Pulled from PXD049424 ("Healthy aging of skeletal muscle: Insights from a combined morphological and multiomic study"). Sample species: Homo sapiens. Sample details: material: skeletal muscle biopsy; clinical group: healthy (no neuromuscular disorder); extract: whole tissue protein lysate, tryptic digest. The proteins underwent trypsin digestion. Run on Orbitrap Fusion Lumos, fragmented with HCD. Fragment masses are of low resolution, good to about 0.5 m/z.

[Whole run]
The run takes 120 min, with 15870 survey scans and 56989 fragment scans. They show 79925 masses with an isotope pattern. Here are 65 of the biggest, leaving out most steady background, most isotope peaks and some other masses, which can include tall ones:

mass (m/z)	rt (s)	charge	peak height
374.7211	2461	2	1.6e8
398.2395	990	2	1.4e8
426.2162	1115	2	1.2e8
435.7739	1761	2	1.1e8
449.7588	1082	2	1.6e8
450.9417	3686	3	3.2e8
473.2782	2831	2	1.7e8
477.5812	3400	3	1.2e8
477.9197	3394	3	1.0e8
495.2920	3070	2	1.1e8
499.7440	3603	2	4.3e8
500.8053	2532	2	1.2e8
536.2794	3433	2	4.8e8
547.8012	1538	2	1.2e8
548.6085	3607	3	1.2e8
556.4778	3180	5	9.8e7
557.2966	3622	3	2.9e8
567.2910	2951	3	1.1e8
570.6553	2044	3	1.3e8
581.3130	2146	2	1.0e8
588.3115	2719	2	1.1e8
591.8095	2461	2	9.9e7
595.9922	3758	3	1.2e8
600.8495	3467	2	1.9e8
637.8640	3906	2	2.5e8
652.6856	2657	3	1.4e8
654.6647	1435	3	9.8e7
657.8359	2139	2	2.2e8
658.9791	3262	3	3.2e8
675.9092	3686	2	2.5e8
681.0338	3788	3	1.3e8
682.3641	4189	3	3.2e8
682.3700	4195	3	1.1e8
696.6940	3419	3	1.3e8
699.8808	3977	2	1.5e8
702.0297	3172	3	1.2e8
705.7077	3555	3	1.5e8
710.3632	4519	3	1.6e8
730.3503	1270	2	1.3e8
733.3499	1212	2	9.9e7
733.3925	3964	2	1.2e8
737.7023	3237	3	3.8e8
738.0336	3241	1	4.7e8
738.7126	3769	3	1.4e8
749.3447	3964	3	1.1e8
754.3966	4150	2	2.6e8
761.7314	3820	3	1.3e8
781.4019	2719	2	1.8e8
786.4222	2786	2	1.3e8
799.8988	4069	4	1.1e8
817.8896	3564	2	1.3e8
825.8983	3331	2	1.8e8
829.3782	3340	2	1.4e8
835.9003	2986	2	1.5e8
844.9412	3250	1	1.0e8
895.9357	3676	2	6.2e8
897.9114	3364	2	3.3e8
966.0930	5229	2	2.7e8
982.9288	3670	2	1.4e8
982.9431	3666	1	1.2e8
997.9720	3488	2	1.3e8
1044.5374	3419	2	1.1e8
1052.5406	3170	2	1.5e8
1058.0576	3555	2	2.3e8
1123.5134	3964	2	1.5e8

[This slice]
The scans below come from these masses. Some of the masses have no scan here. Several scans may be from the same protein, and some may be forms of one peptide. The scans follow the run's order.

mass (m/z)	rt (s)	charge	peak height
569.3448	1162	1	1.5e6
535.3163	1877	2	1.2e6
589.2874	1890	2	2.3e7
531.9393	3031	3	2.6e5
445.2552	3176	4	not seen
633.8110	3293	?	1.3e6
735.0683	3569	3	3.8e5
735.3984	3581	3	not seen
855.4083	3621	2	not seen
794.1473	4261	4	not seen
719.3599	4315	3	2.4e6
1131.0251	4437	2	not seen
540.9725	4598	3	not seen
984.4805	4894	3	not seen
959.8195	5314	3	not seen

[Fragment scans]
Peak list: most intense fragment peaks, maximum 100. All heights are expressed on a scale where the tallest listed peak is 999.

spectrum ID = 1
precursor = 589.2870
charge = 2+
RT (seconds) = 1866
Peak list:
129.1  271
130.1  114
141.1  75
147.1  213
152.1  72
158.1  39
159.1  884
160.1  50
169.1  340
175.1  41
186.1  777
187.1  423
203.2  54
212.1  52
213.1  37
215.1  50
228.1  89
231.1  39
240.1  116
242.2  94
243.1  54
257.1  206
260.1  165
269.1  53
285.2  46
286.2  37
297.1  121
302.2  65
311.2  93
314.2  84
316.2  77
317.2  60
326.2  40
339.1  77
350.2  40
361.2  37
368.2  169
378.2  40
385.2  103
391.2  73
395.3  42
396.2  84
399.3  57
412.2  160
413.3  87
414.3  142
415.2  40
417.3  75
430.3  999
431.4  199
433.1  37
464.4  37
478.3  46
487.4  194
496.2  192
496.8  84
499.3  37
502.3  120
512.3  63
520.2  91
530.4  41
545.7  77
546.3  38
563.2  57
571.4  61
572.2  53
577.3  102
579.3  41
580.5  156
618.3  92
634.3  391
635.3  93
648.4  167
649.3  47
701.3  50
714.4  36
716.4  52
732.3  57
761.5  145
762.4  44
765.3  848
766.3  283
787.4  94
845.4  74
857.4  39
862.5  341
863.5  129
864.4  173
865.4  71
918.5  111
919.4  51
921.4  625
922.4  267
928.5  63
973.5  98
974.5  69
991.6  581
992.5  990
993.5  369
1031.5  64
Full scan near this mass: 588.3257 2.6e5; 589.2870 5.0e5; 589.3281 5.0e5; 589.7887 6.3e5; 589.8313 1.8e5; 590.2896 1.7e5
Proposed peptide: GKAESGKEEDK (prob. 0.70)
Protein: Translocation protein SEC62 (SEC62, Q99442), if the peptide is right
Assigned peaks: 147.1 [y1]; 391.2 [y3]; 520.2 [y4]; 648.4 [y5]; 921.4 [y8]; 992.5 [y9]; 496.8 [y9++]; 186.1 [b2]; 257.1 [b3]; 530.4 [b6]; 787.4 [b8]; 1031.5 [b10]; 129.1 [y1-H2O]; 169.1 [b2-NH3]; 240.1 [b3-NH3]; 368.2 [b4-H2O]; 512.3 [b6-H2O]; 158.1 [a2]; 502.3 [a6 or y4-H2O]; 580.5 [prec-H2O++]; 649.3 [y5 13C]; 922.4 [y8 13C]; 993.5 [y9 13C]

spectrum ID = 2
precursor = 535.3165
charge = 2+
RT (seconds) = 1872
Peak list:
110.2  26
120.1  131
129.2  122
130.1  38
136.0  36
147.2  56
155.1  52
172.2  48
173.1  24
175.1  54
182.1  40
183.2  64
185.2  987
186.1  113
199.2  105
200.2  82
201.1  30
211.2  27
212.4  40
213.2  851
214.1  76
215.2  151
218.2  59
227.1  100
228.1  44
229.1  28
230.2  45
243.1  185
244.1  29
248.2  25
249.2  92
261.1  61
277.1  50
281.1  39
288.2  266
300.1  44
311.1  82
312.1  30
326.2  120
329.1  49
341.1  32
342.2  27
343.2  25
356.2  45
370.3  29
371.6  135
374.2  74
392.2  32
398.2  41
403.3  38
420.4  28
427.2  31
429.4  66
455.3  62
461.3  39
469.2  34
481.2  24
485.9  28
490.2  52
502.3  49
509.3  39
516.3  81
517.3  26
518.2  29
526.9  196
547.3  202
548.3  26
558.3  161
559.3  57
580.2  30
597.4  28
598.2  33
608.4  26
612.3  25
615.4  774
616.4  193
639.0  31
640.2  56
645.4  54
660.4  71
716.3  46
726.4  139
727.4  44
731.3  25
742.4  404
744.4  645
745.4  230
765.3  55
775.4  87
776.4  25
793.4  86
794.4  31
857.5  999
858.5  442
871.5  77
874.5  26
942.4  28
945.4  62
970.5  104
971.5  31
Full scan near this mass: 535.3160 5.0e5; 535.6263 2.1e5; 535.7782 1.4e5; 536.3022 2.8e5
Proposed peptide: VLLEGPSGVAK (prob. 0.99)
Protein: Isoform 3 of Aspartyl/asparaginyl beta-hydroxylase (ASPH, Q12797-3)
Assigned peaks: 147.2 [y1]; 218.2 [y2]; 374.2 [y4]; 461.3 [y5]; 558.3 [y6]; 615.4 [y7]; 744.4 [y8]; 857.5 [y9]; 970.5 [y10]; 213.2 [b2]; 326.2 [b3]; 455.3 [b4]; 129.2 [y1-H2O]; 356.2 [y4-H2O]; 597.4 [y7-H2O]; 726.4 [y8-H2O]; 185.2 [a2]; 559.3 [y6 13C]; 616.4 [y7 13C]; 745.4 [y8 13C]; 858.5 [y9 13C]; 971.5 [y10 13C]

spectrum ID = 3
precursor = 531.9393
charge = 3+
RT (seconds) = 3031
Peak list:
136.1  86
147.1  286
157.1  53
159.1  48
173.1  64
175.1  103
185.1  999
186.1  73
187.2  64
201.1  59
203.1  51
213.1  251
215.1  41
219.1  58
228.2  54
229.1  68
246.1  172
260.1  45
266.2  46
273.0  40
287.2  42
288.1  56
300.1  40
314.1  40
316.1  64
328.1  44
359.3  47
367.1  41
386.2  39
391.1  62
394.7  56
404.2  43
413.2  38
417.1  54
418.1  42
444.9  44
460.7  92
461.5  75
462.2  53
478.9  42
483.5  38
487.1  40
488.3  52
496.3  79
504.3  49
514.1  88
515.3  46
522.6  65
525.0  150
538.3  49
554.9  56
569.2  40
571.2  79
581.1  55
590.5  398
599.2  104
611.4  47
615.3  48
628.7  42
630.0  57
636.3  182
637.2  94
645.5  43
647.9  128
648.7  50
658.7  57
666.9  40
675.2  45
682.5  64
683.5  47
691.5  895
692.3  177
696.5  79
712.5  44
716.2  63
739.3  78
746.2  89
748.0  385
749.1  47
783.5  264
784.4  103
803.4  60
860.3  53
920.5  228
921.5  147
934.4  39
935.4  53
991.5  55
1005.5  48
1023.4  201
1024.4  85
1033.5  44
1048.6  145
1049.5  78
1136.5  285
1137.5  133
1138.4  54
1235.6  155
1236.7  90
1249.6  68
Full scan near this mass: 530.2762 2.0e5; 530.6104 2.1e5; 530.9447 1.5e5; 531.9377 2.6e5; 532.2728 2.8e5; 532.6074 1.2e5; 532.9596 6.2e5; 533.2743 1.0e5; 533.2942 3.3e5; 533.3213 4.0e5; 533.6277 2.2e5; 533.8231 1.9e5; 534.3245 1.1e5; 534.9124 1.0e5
Proposed peptide: VLSN(deam)MGAHFGGYLVK (prob. 0.98)
Protein: Troponin T, slow skeletal muscle (TNNT1, P13805)
Assigned peaks: 147.1 [y1]; 246.1 [y2]; 359.3 [y3]; 636.3 [y6]; 783.5 [y7]; 920.5 [y8]; 460.7 [y8++]; 991.5 [y9]; 496.3 [y9++]; 1048.6 [y10]; 525.0 [y10++]; 590.5 [y11++]; 647.9 [y12++]; 691.5 [y13++]; 748.0 [y14++]; 213.1 [b2]; 300.1 [b3]; 1235.6 [b12]; 228.2 [y2-H2O]; 229.1 [y2-NH3]; 504.3 [y4-H2O]; 185.1 [a2]; 136.1 [imm(Y)]; 637.2 [y6 13C]; 784.4 [y7 13C]; 921.5 [y8 13C]; 1049.5 [y10 13C]; 1236.7 [b12 13C]

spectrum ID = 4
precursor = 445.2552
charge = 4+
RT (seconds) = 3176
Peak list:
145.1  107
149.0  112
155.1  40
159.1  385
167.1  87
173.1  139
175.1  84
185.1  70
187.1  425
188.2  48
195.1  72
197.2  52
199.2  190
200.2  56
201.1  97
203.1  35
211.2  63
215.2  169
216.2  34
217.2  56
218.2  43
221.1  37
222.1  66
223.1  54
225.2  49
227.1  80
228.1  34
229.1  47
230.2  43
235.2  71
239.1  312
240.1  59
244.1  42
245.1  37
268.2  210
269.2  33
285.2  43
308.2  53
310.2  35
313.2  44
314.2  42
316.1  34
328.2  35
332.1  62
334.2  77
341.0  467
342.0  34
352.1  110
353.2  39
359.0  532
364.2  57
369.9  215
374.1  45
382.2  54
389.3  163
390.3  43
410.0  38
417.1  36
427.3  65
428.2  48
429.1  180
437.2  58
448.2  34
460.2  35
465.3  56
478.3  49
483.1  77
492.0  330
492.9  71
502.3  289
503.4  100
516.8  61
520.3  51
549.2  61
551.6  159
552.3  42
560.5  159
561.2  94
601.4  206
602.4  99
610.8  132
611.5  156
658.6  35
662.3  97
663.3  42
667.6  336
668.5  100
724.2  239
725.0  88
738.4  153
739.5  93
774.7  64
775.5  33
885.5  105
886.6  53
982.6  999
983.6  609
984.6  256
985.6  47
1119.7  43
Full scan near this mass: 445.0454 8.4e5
Proposed peptide: no peptide assigned

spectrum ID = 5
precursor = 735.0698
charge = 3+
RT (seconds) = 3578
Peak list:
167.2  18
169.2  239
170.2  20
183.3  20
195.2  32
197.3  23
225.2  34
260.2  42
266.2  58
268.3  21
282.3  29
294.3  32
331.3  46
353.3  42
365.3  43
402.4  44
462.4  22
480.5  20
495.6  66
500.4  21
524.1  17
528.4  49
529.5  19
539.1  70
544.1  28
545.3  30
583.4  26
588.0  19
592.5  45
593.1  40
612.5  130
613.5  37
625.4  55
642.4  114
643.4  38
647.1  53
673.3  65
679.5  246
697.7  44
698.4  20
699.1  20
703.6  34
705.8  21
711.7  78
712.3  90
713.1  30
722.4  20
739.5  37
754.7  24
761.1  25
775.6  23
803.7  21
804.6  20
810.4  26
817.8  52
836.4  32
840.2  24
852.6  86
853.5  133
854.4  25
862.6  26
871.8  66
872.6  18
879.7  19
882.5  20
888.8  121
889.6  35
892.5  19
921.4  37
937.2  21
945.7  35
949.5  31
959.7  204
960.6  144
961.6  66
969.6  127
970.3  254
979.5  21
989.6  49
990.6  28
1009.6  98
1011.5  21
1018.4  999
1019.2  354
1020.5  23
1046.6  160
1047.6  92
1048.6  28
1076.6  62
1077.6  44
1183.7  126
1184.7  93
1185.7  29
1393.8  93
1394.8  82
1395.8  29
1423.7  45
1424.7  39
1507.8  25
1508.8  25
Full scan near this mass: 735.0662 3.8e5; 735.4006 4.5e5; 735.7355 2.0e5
Proposed peptide: APPPVAYNPIHSPSYPLAALK (prob. 0.99)
Protein: Synaptopodin-2 (SYNPO2, Q9UMS6)
Assigned peaks: 260.2 [y2]; 331.3 [y3]; 402.4 [y4]; 612.5 [y6]; 775.6 [y7]; 862.6 [y8]; 959.7 [y9]; 1046.6 [y10]; 1183.7 [y11]; 592.5 [y11++]; 1393.8 [y13]; 697.7 [y13++]; 1507.8 [y14]; 754.7 [y14++]; 871.8 [y16++]; 969.6 [y18++]; 1018.4 [y19++]; 169.2 [b2]; 266.2 [b3]; 462.4 [b5]; 810.4 [b8]; 937.2 [b18++]; 679.5 [y19+++ or b7-NH3]; 613.5 [y6 13C]; 960.6 [y9 13C]; 1047.6 [y10 13C]; 1184.7 [y11 13C]; 1394.8 [y13 13C]; 1508.8 [y14 13C]

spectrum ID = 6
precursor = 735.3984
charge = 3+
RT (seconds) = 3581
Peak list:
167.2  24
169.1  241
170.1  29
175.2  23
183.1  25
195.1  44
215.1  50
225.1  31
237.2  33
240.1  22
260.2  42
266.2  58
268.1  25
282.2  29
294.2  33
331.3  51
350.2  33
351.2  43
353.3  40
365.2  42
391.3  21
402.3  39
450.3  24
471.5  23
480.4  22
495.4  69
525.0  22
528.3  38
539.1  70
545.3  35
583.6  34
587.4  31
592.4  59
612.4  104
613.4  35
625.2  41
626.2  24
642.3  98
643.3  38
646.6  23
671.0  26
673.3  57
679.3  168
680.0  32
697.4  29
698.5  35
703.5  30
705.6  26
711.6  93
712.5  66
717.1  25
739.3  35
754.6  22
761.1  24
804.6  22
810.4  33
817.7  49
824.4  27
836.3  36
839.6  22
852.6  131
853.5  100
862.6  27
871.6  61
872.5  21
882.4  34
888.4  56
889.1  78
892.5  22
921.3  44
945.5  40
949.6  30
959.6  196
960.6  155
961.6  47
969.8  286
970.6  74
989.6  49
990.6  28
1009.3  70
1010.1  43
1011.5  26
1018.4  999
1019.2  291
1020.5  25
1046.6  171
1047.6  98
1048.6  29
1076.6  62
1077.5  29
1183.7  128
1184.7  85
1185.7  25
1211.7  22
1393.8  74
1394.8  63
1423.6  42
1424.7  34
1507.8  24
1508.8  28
Proposed peptide: APPPVAYNPIHSPSYPLAALK with an M+1 precursor (prob. 0.50); alternatively APPPVAYN(deam)PIHSPSYPLAALK (prob. 0.35)
Protein: Synaptopodin-2 (SYNPO2, Q9UMS6), if the peptide is right
Assigned peaks, taking the likeliest candidate: 260.2 [y2]; 331.3 [y3]; 402.3 [y4]; 612.4 [y6]; 959.6 [y9]; 1046.6 [y10]; 1183.7 [y11]; 592.4 [y11++]; 1393.8 [y13]; 697.4 [y13++]; 1507.8 [y14]; 754.6 [y14++]; 871.6 [y16++]; 969.8 [y18++]; 1018.4 [y19++]; 679.3 [y19+++]; 711.6 [y20+++]; 169.1 [b2]; 266.2 [b3]; 810.4 [b8]; 1020.5 [b10]; 613.4 [y6 13C]; 1047.6 [y10 13C]; 1184.7 [y11 13C]; 1394.8 [y13 13C]

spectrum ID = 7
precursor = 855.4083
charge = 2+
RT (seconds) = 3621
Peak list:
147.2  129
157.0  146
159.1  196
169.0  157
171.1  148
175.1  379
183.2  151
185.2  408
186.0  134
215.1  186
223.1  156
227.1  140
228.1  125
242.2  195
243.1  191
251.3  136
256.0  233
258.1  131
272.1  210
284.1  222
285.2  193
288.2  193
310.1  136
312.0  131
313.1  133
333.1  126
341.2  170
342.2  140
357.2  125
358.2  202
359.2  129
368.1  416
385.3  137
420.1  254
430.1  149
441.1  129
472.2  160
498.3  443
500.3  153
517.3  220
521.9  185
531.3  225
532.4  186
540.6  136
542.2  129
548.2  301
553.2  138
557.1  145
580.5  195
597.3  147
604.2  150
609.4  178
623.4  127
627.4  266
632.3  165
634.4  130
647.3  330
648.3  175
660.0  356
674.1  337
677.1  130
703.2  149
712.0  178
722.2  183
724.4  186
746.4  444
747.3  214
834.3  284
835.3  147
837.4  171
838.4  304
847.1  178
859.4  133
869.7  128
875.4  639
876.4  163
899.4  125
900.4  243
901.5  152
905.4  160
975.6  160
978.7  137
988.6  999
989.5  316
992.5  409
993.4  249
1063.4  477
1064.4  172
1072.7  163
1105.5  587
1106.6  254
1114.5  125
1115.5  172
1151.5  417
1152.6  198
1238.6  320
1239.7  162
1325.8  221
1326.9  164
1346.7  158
Proposed peptide: GDDPSSYLEVVQSASR (prob. 0.90)
Protein: Clathrin heavy chain 2 (CLTCL1, P53675)
Assigned peaks: 175.1 [y1]; 333.1 [y3]; 420.1 [y4]; 548.2 [y5]; 647.3 [y6]; 746.4 [y7]; 875.4 [y8]; 988.6 [y9]; 1151.5 [y10]; 1238.6 [y11]; 1325.8 [y12]; 712.0 [y13++]; 472.2 [b5]; 722.2 [b7]; 1063.4 [b10]; 157.0 [y1-H2O]; 357.2 [a4]; 648.3 [y6 13C]; 747.3 [y7 13C]; 876.4 [y8 13C]; 989.5 [y9 13C]; 1064.4 [b10 13C]; 1152.6 [y10 13C]; 1239.7 [y11 13C]; 1326.9 [y12 13C]

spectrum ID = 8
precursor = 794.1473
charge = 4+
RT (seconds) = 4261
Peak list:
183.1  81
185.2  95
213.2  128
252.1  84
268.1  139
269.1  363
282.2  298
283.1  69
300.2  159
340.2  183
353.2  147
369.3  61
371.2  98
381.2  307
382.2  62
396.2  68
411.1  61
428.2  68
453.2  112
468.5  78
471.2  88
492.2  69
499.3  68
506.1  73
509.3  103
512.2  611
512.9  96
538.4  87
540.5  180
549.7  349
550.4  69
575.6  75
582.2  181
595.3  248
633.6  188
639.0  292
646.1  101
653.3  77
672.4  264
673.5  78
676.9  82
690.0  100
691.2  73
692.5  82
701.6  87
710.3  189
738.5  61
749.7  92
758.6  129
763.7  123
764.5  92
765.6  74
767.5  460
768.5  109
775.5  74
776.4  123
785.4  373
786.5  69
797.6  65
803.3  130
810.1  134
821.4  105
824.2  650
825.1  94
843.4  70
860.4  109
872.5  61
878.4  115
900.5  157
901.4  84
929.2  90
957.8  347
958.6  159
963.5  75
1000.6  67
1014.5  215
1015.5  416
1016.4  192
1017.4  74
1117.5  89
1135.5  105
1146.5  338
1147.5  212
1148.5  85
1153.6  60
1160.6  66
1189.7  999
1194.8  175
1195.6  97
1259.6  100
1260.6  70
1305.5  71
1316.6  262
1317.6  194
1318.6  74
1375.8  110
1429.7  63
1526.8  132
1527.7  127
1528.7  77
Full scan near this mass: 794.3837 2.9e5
Proposed peptide: MHAAYIRPGGVHQDLPLGLMDDIYQFSK with an M+1 precursor (prob. 0.65); alternatively MHAAYIRPGGVHQ(deam)DLPLGLMDDIYQFSK (prob. 0.20)
Protein: NADH dehydrogenase [ubiquinone] iron-sulfur protein 2, mitochondrial (NDUFS2, O75306)
Assigned peaks, taking the likeliest candidate: 381.2 [y3]; 509.3 [y4]; 672.4 [y5]; 785.4 [y6]; 900.5 [y7]; 1015.5 [y8]; 1146.5 [y9]; 1259.6 [y10]; 1316.6 [y11]; 1429.7 [y12]; 1526.8 [y13]; 878.4 [y15++]; 1117.5 [y20++]; 269.1 [b2]; 340.2 [b3]; 411.1 [b4]; 843.4 [b7]; 1153.6 [b11]; 646.1 [b12++]; 710.3 [b13++]; 767.5 [b14++]; 512.2 [b14+++]; 824.2 [b15++]; 549.7 [b15+++]; 872.5 [b16++]; 582.2 [b16+++]; 929.2 [b17++]; 957.8 [b18++]; 639.0 [b18+++]; 1194.8 [b22++]; 492.2 [y4-NH3]; 1135.5 [b11-H2O]; 758.6 [b21+++ or b14-H2O++]; 1014.5 [b19++ or y27+++]; 382.2 [y3 13C]; 673.5 [y5 13C]; 786.5 [y6 13C]; 901.4 [y7 13C]; 1016.4 [y8 13C]; 1147.5 [y9 13C]; 1260.6 [y10 13C]; 1317.6 [y11 13C]; 1527.7 [y13 13C]

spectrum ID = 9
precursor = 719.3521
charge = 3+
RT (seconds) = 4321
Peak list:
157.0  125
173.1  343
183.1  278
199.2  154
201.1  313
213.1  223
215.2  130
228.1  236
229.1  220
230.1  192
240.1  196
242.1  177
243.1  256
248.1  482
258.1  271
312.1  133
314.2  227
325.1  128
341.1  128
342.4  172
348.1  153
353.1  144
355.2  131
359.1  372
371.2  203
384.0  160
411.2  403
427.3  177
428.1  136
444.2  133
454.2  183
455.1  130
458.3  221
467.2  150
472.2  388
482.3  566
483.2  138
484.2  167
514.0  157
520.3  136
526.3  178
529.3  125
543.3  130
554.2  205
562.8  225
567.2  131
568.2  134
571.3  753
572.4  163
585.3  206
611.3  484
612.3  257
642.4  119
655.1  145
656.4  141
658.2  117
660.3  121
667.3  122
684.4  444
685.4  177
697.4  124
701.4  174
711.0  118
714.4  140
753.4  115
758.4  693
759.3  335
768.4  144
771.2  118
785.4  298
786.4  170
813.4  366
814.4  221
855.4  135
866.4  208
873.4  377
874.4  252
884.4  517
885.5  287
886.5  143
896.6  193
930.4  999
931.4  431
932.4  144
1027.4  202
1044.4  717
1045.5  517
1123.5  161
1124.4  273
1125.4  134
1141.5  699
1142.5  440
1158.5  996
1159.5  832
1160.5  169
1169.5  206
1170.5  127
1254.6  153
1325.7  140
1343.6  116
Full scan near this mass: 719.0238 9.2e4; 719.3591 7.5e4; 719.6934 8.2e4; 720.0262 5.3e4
Proposed peptide: VTEQLIEAINN(deam)GDFEAYTK (prob. 0.75); alternatively VTEQLIEAIN(deam)NGDFEAYTK (prob. 0.20)
Protein: Calcium/calmodulin-dependent protein kinase type II subunit delta (CAMK2D, Q13557)
Assigned peaks, taking the likeliest candidate: 248.1 [y2]; 411.2 [y3]; 482.3 [y4]; 611.3 [y5]; 758.4 [y6]; 873.4 [y7]; 930.4 [y8]; 1343.6 [y12]; 201.1 [b2]; 458.3 [b4]; 571.3 [b5]; 684.4 [b6]; 813.4 [b7]; 884.4 [b8]; 642.4 [b12++]; 855.4 [y7-H2O]; 183.1 [b2-H2O]; 866.4 [b8-H2O]; 173.1 [a2]; 543.3 [a5]; 785.4 [a7]; 483.2 [y4 13C]; 572.4 [b5 13C]; 612.3 [y5 13C]; 685.4 [b6 13C]; 759.3 [y6 13C]; 814.4 [b7 13C]; 874.4 [y7 13C]; 885.5 [b8 13C]; 931.4 [y8 13C]

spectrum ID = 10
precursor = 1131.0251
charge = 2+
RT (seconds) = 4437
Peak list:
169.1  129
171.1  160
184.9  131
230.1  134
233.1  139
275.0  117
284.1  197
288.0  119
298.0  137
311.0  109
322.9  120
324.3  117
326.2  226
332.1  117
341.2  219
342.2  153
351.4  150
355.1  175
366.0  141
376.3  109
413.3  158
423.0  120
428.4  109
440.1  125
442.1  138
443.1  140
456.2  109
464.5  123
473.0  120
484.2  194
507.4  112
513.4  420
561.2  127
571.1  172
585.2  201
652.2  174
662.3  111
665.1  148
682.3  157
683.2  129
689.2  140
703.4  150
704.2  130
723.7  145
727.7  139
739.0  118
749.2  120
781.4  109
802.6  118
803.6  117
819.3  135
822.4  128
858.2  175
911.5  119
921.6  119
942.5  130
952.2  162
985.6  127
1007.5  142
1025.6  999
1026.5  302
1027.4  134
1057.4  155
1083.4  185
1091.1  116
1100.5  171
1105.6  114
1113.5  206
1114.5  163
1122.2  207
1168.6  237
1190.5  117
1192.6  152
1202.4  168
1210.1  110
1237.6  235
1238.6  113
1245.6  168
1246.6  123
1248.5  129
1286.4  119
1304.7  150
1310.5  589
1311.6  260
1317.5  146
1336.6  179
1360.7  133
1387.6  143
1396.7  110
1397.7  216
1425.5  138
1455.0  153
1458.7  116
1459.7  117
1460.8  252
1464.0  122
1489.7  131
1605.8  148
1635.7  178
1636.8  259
Proposed peptide: unidentified

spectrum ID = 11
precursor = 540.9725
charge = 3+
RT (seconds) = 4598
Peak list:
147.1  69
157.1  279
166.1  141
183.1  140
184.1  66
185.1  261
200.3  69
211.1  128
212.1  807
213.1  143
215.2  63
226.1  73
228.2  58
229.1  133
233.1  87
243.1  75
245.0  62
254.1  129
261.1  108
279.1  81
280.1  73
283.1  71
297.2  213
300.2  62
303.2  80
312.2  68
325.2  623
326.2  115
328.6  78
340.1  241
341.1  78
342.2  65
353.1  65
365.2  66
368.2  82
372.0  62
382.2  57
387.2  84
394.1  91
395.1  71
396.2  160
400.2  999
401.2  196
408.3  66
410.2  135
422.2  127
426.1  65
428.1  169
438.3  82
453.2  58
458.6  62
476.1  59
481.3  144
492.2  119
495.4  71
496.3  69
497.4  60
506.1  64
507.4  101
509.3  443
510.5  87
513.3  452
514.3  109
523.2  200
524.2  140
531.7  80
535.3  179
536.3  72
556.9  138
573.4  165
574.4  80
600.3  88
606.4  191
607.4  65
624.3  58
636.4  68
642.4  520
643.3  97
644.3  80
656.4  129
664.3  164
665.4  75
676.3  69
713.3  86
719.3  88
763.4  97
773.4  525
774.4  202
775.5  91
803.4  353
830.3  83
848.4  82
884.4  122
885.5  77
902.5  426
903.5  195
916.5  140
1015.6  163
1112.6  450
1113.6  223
Proposed peptide: LAPNIPLEMELPGVK (prob. 0.99)
Protein: PDZ and LIM domain protein 3 (PDLIM3, Q53GG5)
Assigned peaks: 147.1 [y1]; 303.2 [y3]; 400.2 [y4]; 513.3 [y5]; 642.4 [y6]; 773.4 [y7]; 387.2 [y7++]; 902.5 [y8]; 1015.6 [y9]; 1112.6 [y10]; 556.9 [y10++]; 185.1 [b2]; 396.2 [b4]; 509.3 [b5]; 606.4 [b6]; 848.4 [b8]; 228.2 [y2-H2O]; 229.1 [y2-NH3]; 495.4 [y5-H2O]; 157.1 [a2]; 254.1 [a3]; 368.2 [a4]; 481.3 [a5 or b9-H2O++]; 719.3 [b7 or y13++]; 401.2 [y4 13C]; 510.5 [b5 13C]; 514.3 [y5 13C]; 607.4 [b6 13C]; 643.3 [y6 13C]; 774.4 [y7 13C]; 903.5 [y8 13C]; 1113.6 [y10 13C]

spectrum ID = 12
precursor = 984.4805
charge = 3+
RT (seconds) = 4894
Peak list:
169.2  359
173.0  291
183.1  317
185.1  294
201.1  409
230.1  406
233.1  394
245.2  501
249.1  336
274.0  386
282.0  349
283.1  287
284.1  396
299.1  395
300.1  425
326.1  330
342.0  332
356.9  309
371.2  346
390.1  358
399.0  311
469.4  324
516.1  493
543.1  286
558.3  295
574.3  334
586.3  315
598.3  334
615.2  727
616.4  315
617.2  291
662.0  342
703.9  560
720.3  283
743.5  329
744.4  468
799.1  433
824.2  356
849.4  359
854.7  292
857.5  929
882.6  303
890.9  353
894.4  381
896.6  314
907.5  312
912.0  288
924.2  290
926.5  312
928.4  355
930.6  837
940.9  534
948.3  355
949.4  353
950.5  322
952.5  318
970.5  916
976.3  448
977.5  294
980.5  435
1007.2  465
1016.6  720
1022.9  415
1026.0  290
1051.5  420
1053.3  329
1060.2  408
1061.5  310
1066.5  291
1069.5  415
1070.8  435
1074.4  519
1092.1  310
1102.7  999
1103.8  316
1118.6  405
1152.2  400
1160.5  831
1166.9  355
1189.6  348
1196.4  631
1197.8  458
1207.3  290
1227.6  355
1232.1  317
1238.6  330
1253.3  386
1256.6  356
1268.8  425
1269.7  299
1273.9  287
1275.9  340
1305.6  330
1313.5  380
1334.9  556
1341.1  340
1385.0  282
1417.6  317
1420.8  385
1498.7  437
Against scan 2, this peptide measures about 1881.80 Da heavier. The peaks in common include that scan's y6, y7, y8, y9 and y10.
Proposed peptide: LGIYDADGDGDFDVDDAKVLLEGPSGVAK (prob. 0.99)
Protein: Isoform 3 of Aspartyl/asparaginyl beta-hydroxylase (ASPH, Q12797-3)
Assigned peaks: 558.3 [y6]; 615.2 [y7]; 744.4 [y8]; 857.5 [y9]; 970.5 [y10]; 1069.5 [y11]; 1197.8 [y12]; 1268.8 [y13]; 930.6 [y18++]; 1016.6 [y20++]; 1102.7 [y22++]; 1253.3 [y25++]; 1334.9 [y26++]; 720.3 [a7]; 616.4 [y7 13C]; 1269.7 [y13 13C]

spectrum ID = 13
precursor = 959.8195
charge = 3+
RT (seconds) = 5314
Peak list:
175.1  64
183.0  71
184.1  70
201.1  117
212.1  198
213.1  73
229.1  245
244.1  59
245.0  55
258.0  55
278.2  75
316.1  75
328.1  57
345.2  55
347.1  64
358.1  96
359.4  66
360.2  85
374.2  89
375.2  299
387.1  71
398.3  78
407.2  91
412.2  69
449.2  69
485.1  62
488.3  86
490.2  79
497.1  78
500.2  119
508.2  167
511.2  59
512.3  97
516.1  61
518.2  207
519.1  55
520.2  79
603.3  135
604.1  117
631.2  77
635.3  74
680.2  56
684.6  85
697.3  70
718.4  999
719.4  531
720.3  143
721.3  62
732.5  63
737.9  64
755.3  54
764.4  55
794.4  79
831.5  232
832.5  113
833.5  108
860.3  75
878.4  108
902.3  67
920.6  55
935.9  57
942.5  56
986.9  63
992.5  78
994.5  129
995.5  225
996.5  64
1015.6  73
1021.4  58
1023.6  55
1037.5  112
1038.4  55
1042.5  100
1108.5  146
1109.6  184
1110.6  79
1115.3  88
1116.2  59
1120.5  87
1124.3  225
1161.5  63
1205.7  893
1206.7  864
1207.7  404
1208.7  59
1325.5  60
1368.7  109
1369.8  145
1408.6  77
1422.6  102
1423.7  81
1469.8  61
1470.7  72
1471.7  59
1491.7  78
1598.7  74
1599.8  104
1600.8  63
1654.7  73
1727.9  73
Proposed peptide: LDSSDIYN(deam)ELKETYPNYLPLYVAR (prob. 0.55); alternatively LDSSDIYNELKETYPNYLPLYVAR with an M+1 precursor (prob. 0.25)
Protein: Tripeptidyl-peptidase 2 (TPP2, P29144), if the peptide is right
Assigned peaks, taking the likeliest candidate: 175.1 [y1]; 345.2 [y3]; 508.2 [y4]; 718.4 [y6]; 360.2 [y6++]; 831.5 [y7]; 994.5 [y8]; 1108.5 [y9]; 1205.7 [y10]; 1368.7 [y11]; 1469.8 [y12]; 1598.7 [y13]; 920.6 [y15++]; 1042.5 [y17++]; 1124.3 [y18++]; 229.1 [b2]; 316.1 [b3]; 518.2 [b5]; 794.4 [b7]; 1408.6 [b12]; 755.3 [b13++]; 942.5 [b16++]; 212.1 [b2-NH3]; 500.2 [b5-H2O]; 1021.4 [b9-NH3]; 1491.7 [b13-H2O]; 1654.7 [b14-H2O]; 201.1 [a2]; 375.2 [a4]; 603.3 [y5-H2O or y10++]; 519.1 [b5 13C]; 719.4 [y6 13C]; 832.5 [y7 13C]

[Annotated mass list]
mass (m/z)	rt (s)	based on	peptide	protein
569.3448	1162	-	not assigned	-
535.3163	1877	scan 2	VLLEGPSGVAK	ASPH
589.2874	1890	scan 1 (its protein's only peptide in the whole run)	GKAESGKEEDK (uncertain)	SEC62, if the peptide is right (rests on one peptide)
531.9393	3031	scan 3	VLSN(deam)MGAHFGGYLVK	TNNT1
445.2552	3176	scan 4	not assigned	-
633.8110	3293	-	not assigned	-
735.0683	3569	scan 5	APPPVAYNPIHSPSYPLAALK	SYNPO2
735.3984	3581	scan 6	APPPVAYNPIHSPSYPLAALK with an M+1 precursor (only a guess)	SYNPO2, if the peptide is right
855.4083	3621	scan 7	GDDPSSYLEVVQSASR	CLTCL1
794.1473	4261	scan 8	MHAAYIRPGGVHQDLPLGLMDDIYQFSK with an M+1 precursor (uncertain)	NDUFS2
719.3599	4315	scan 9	VTEQLIEAINN(deam)GDFEAYTK (site uncertain)	CAMK2D
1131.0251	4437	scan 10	not assigned	-
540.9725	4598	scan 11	LAPNIPLEMELPGVK	PDLIM3
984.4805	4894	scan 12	LGIYDADGDGDFDVDDAKVLLEGPSGVAK	ASPH
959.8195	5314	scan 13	LDSSDIYN(deam)ELKETYPNYLPLYVAR (uncertain)	TPP2, if the peptide is right

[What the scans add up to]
- Scans 2 and 12: 2 peptides of Isoform 3 of Aspartyl/asparaginyl beta-hydroxylase (ASPH, Q12797-3). These scans cover residues 73-101 of its 225 residues.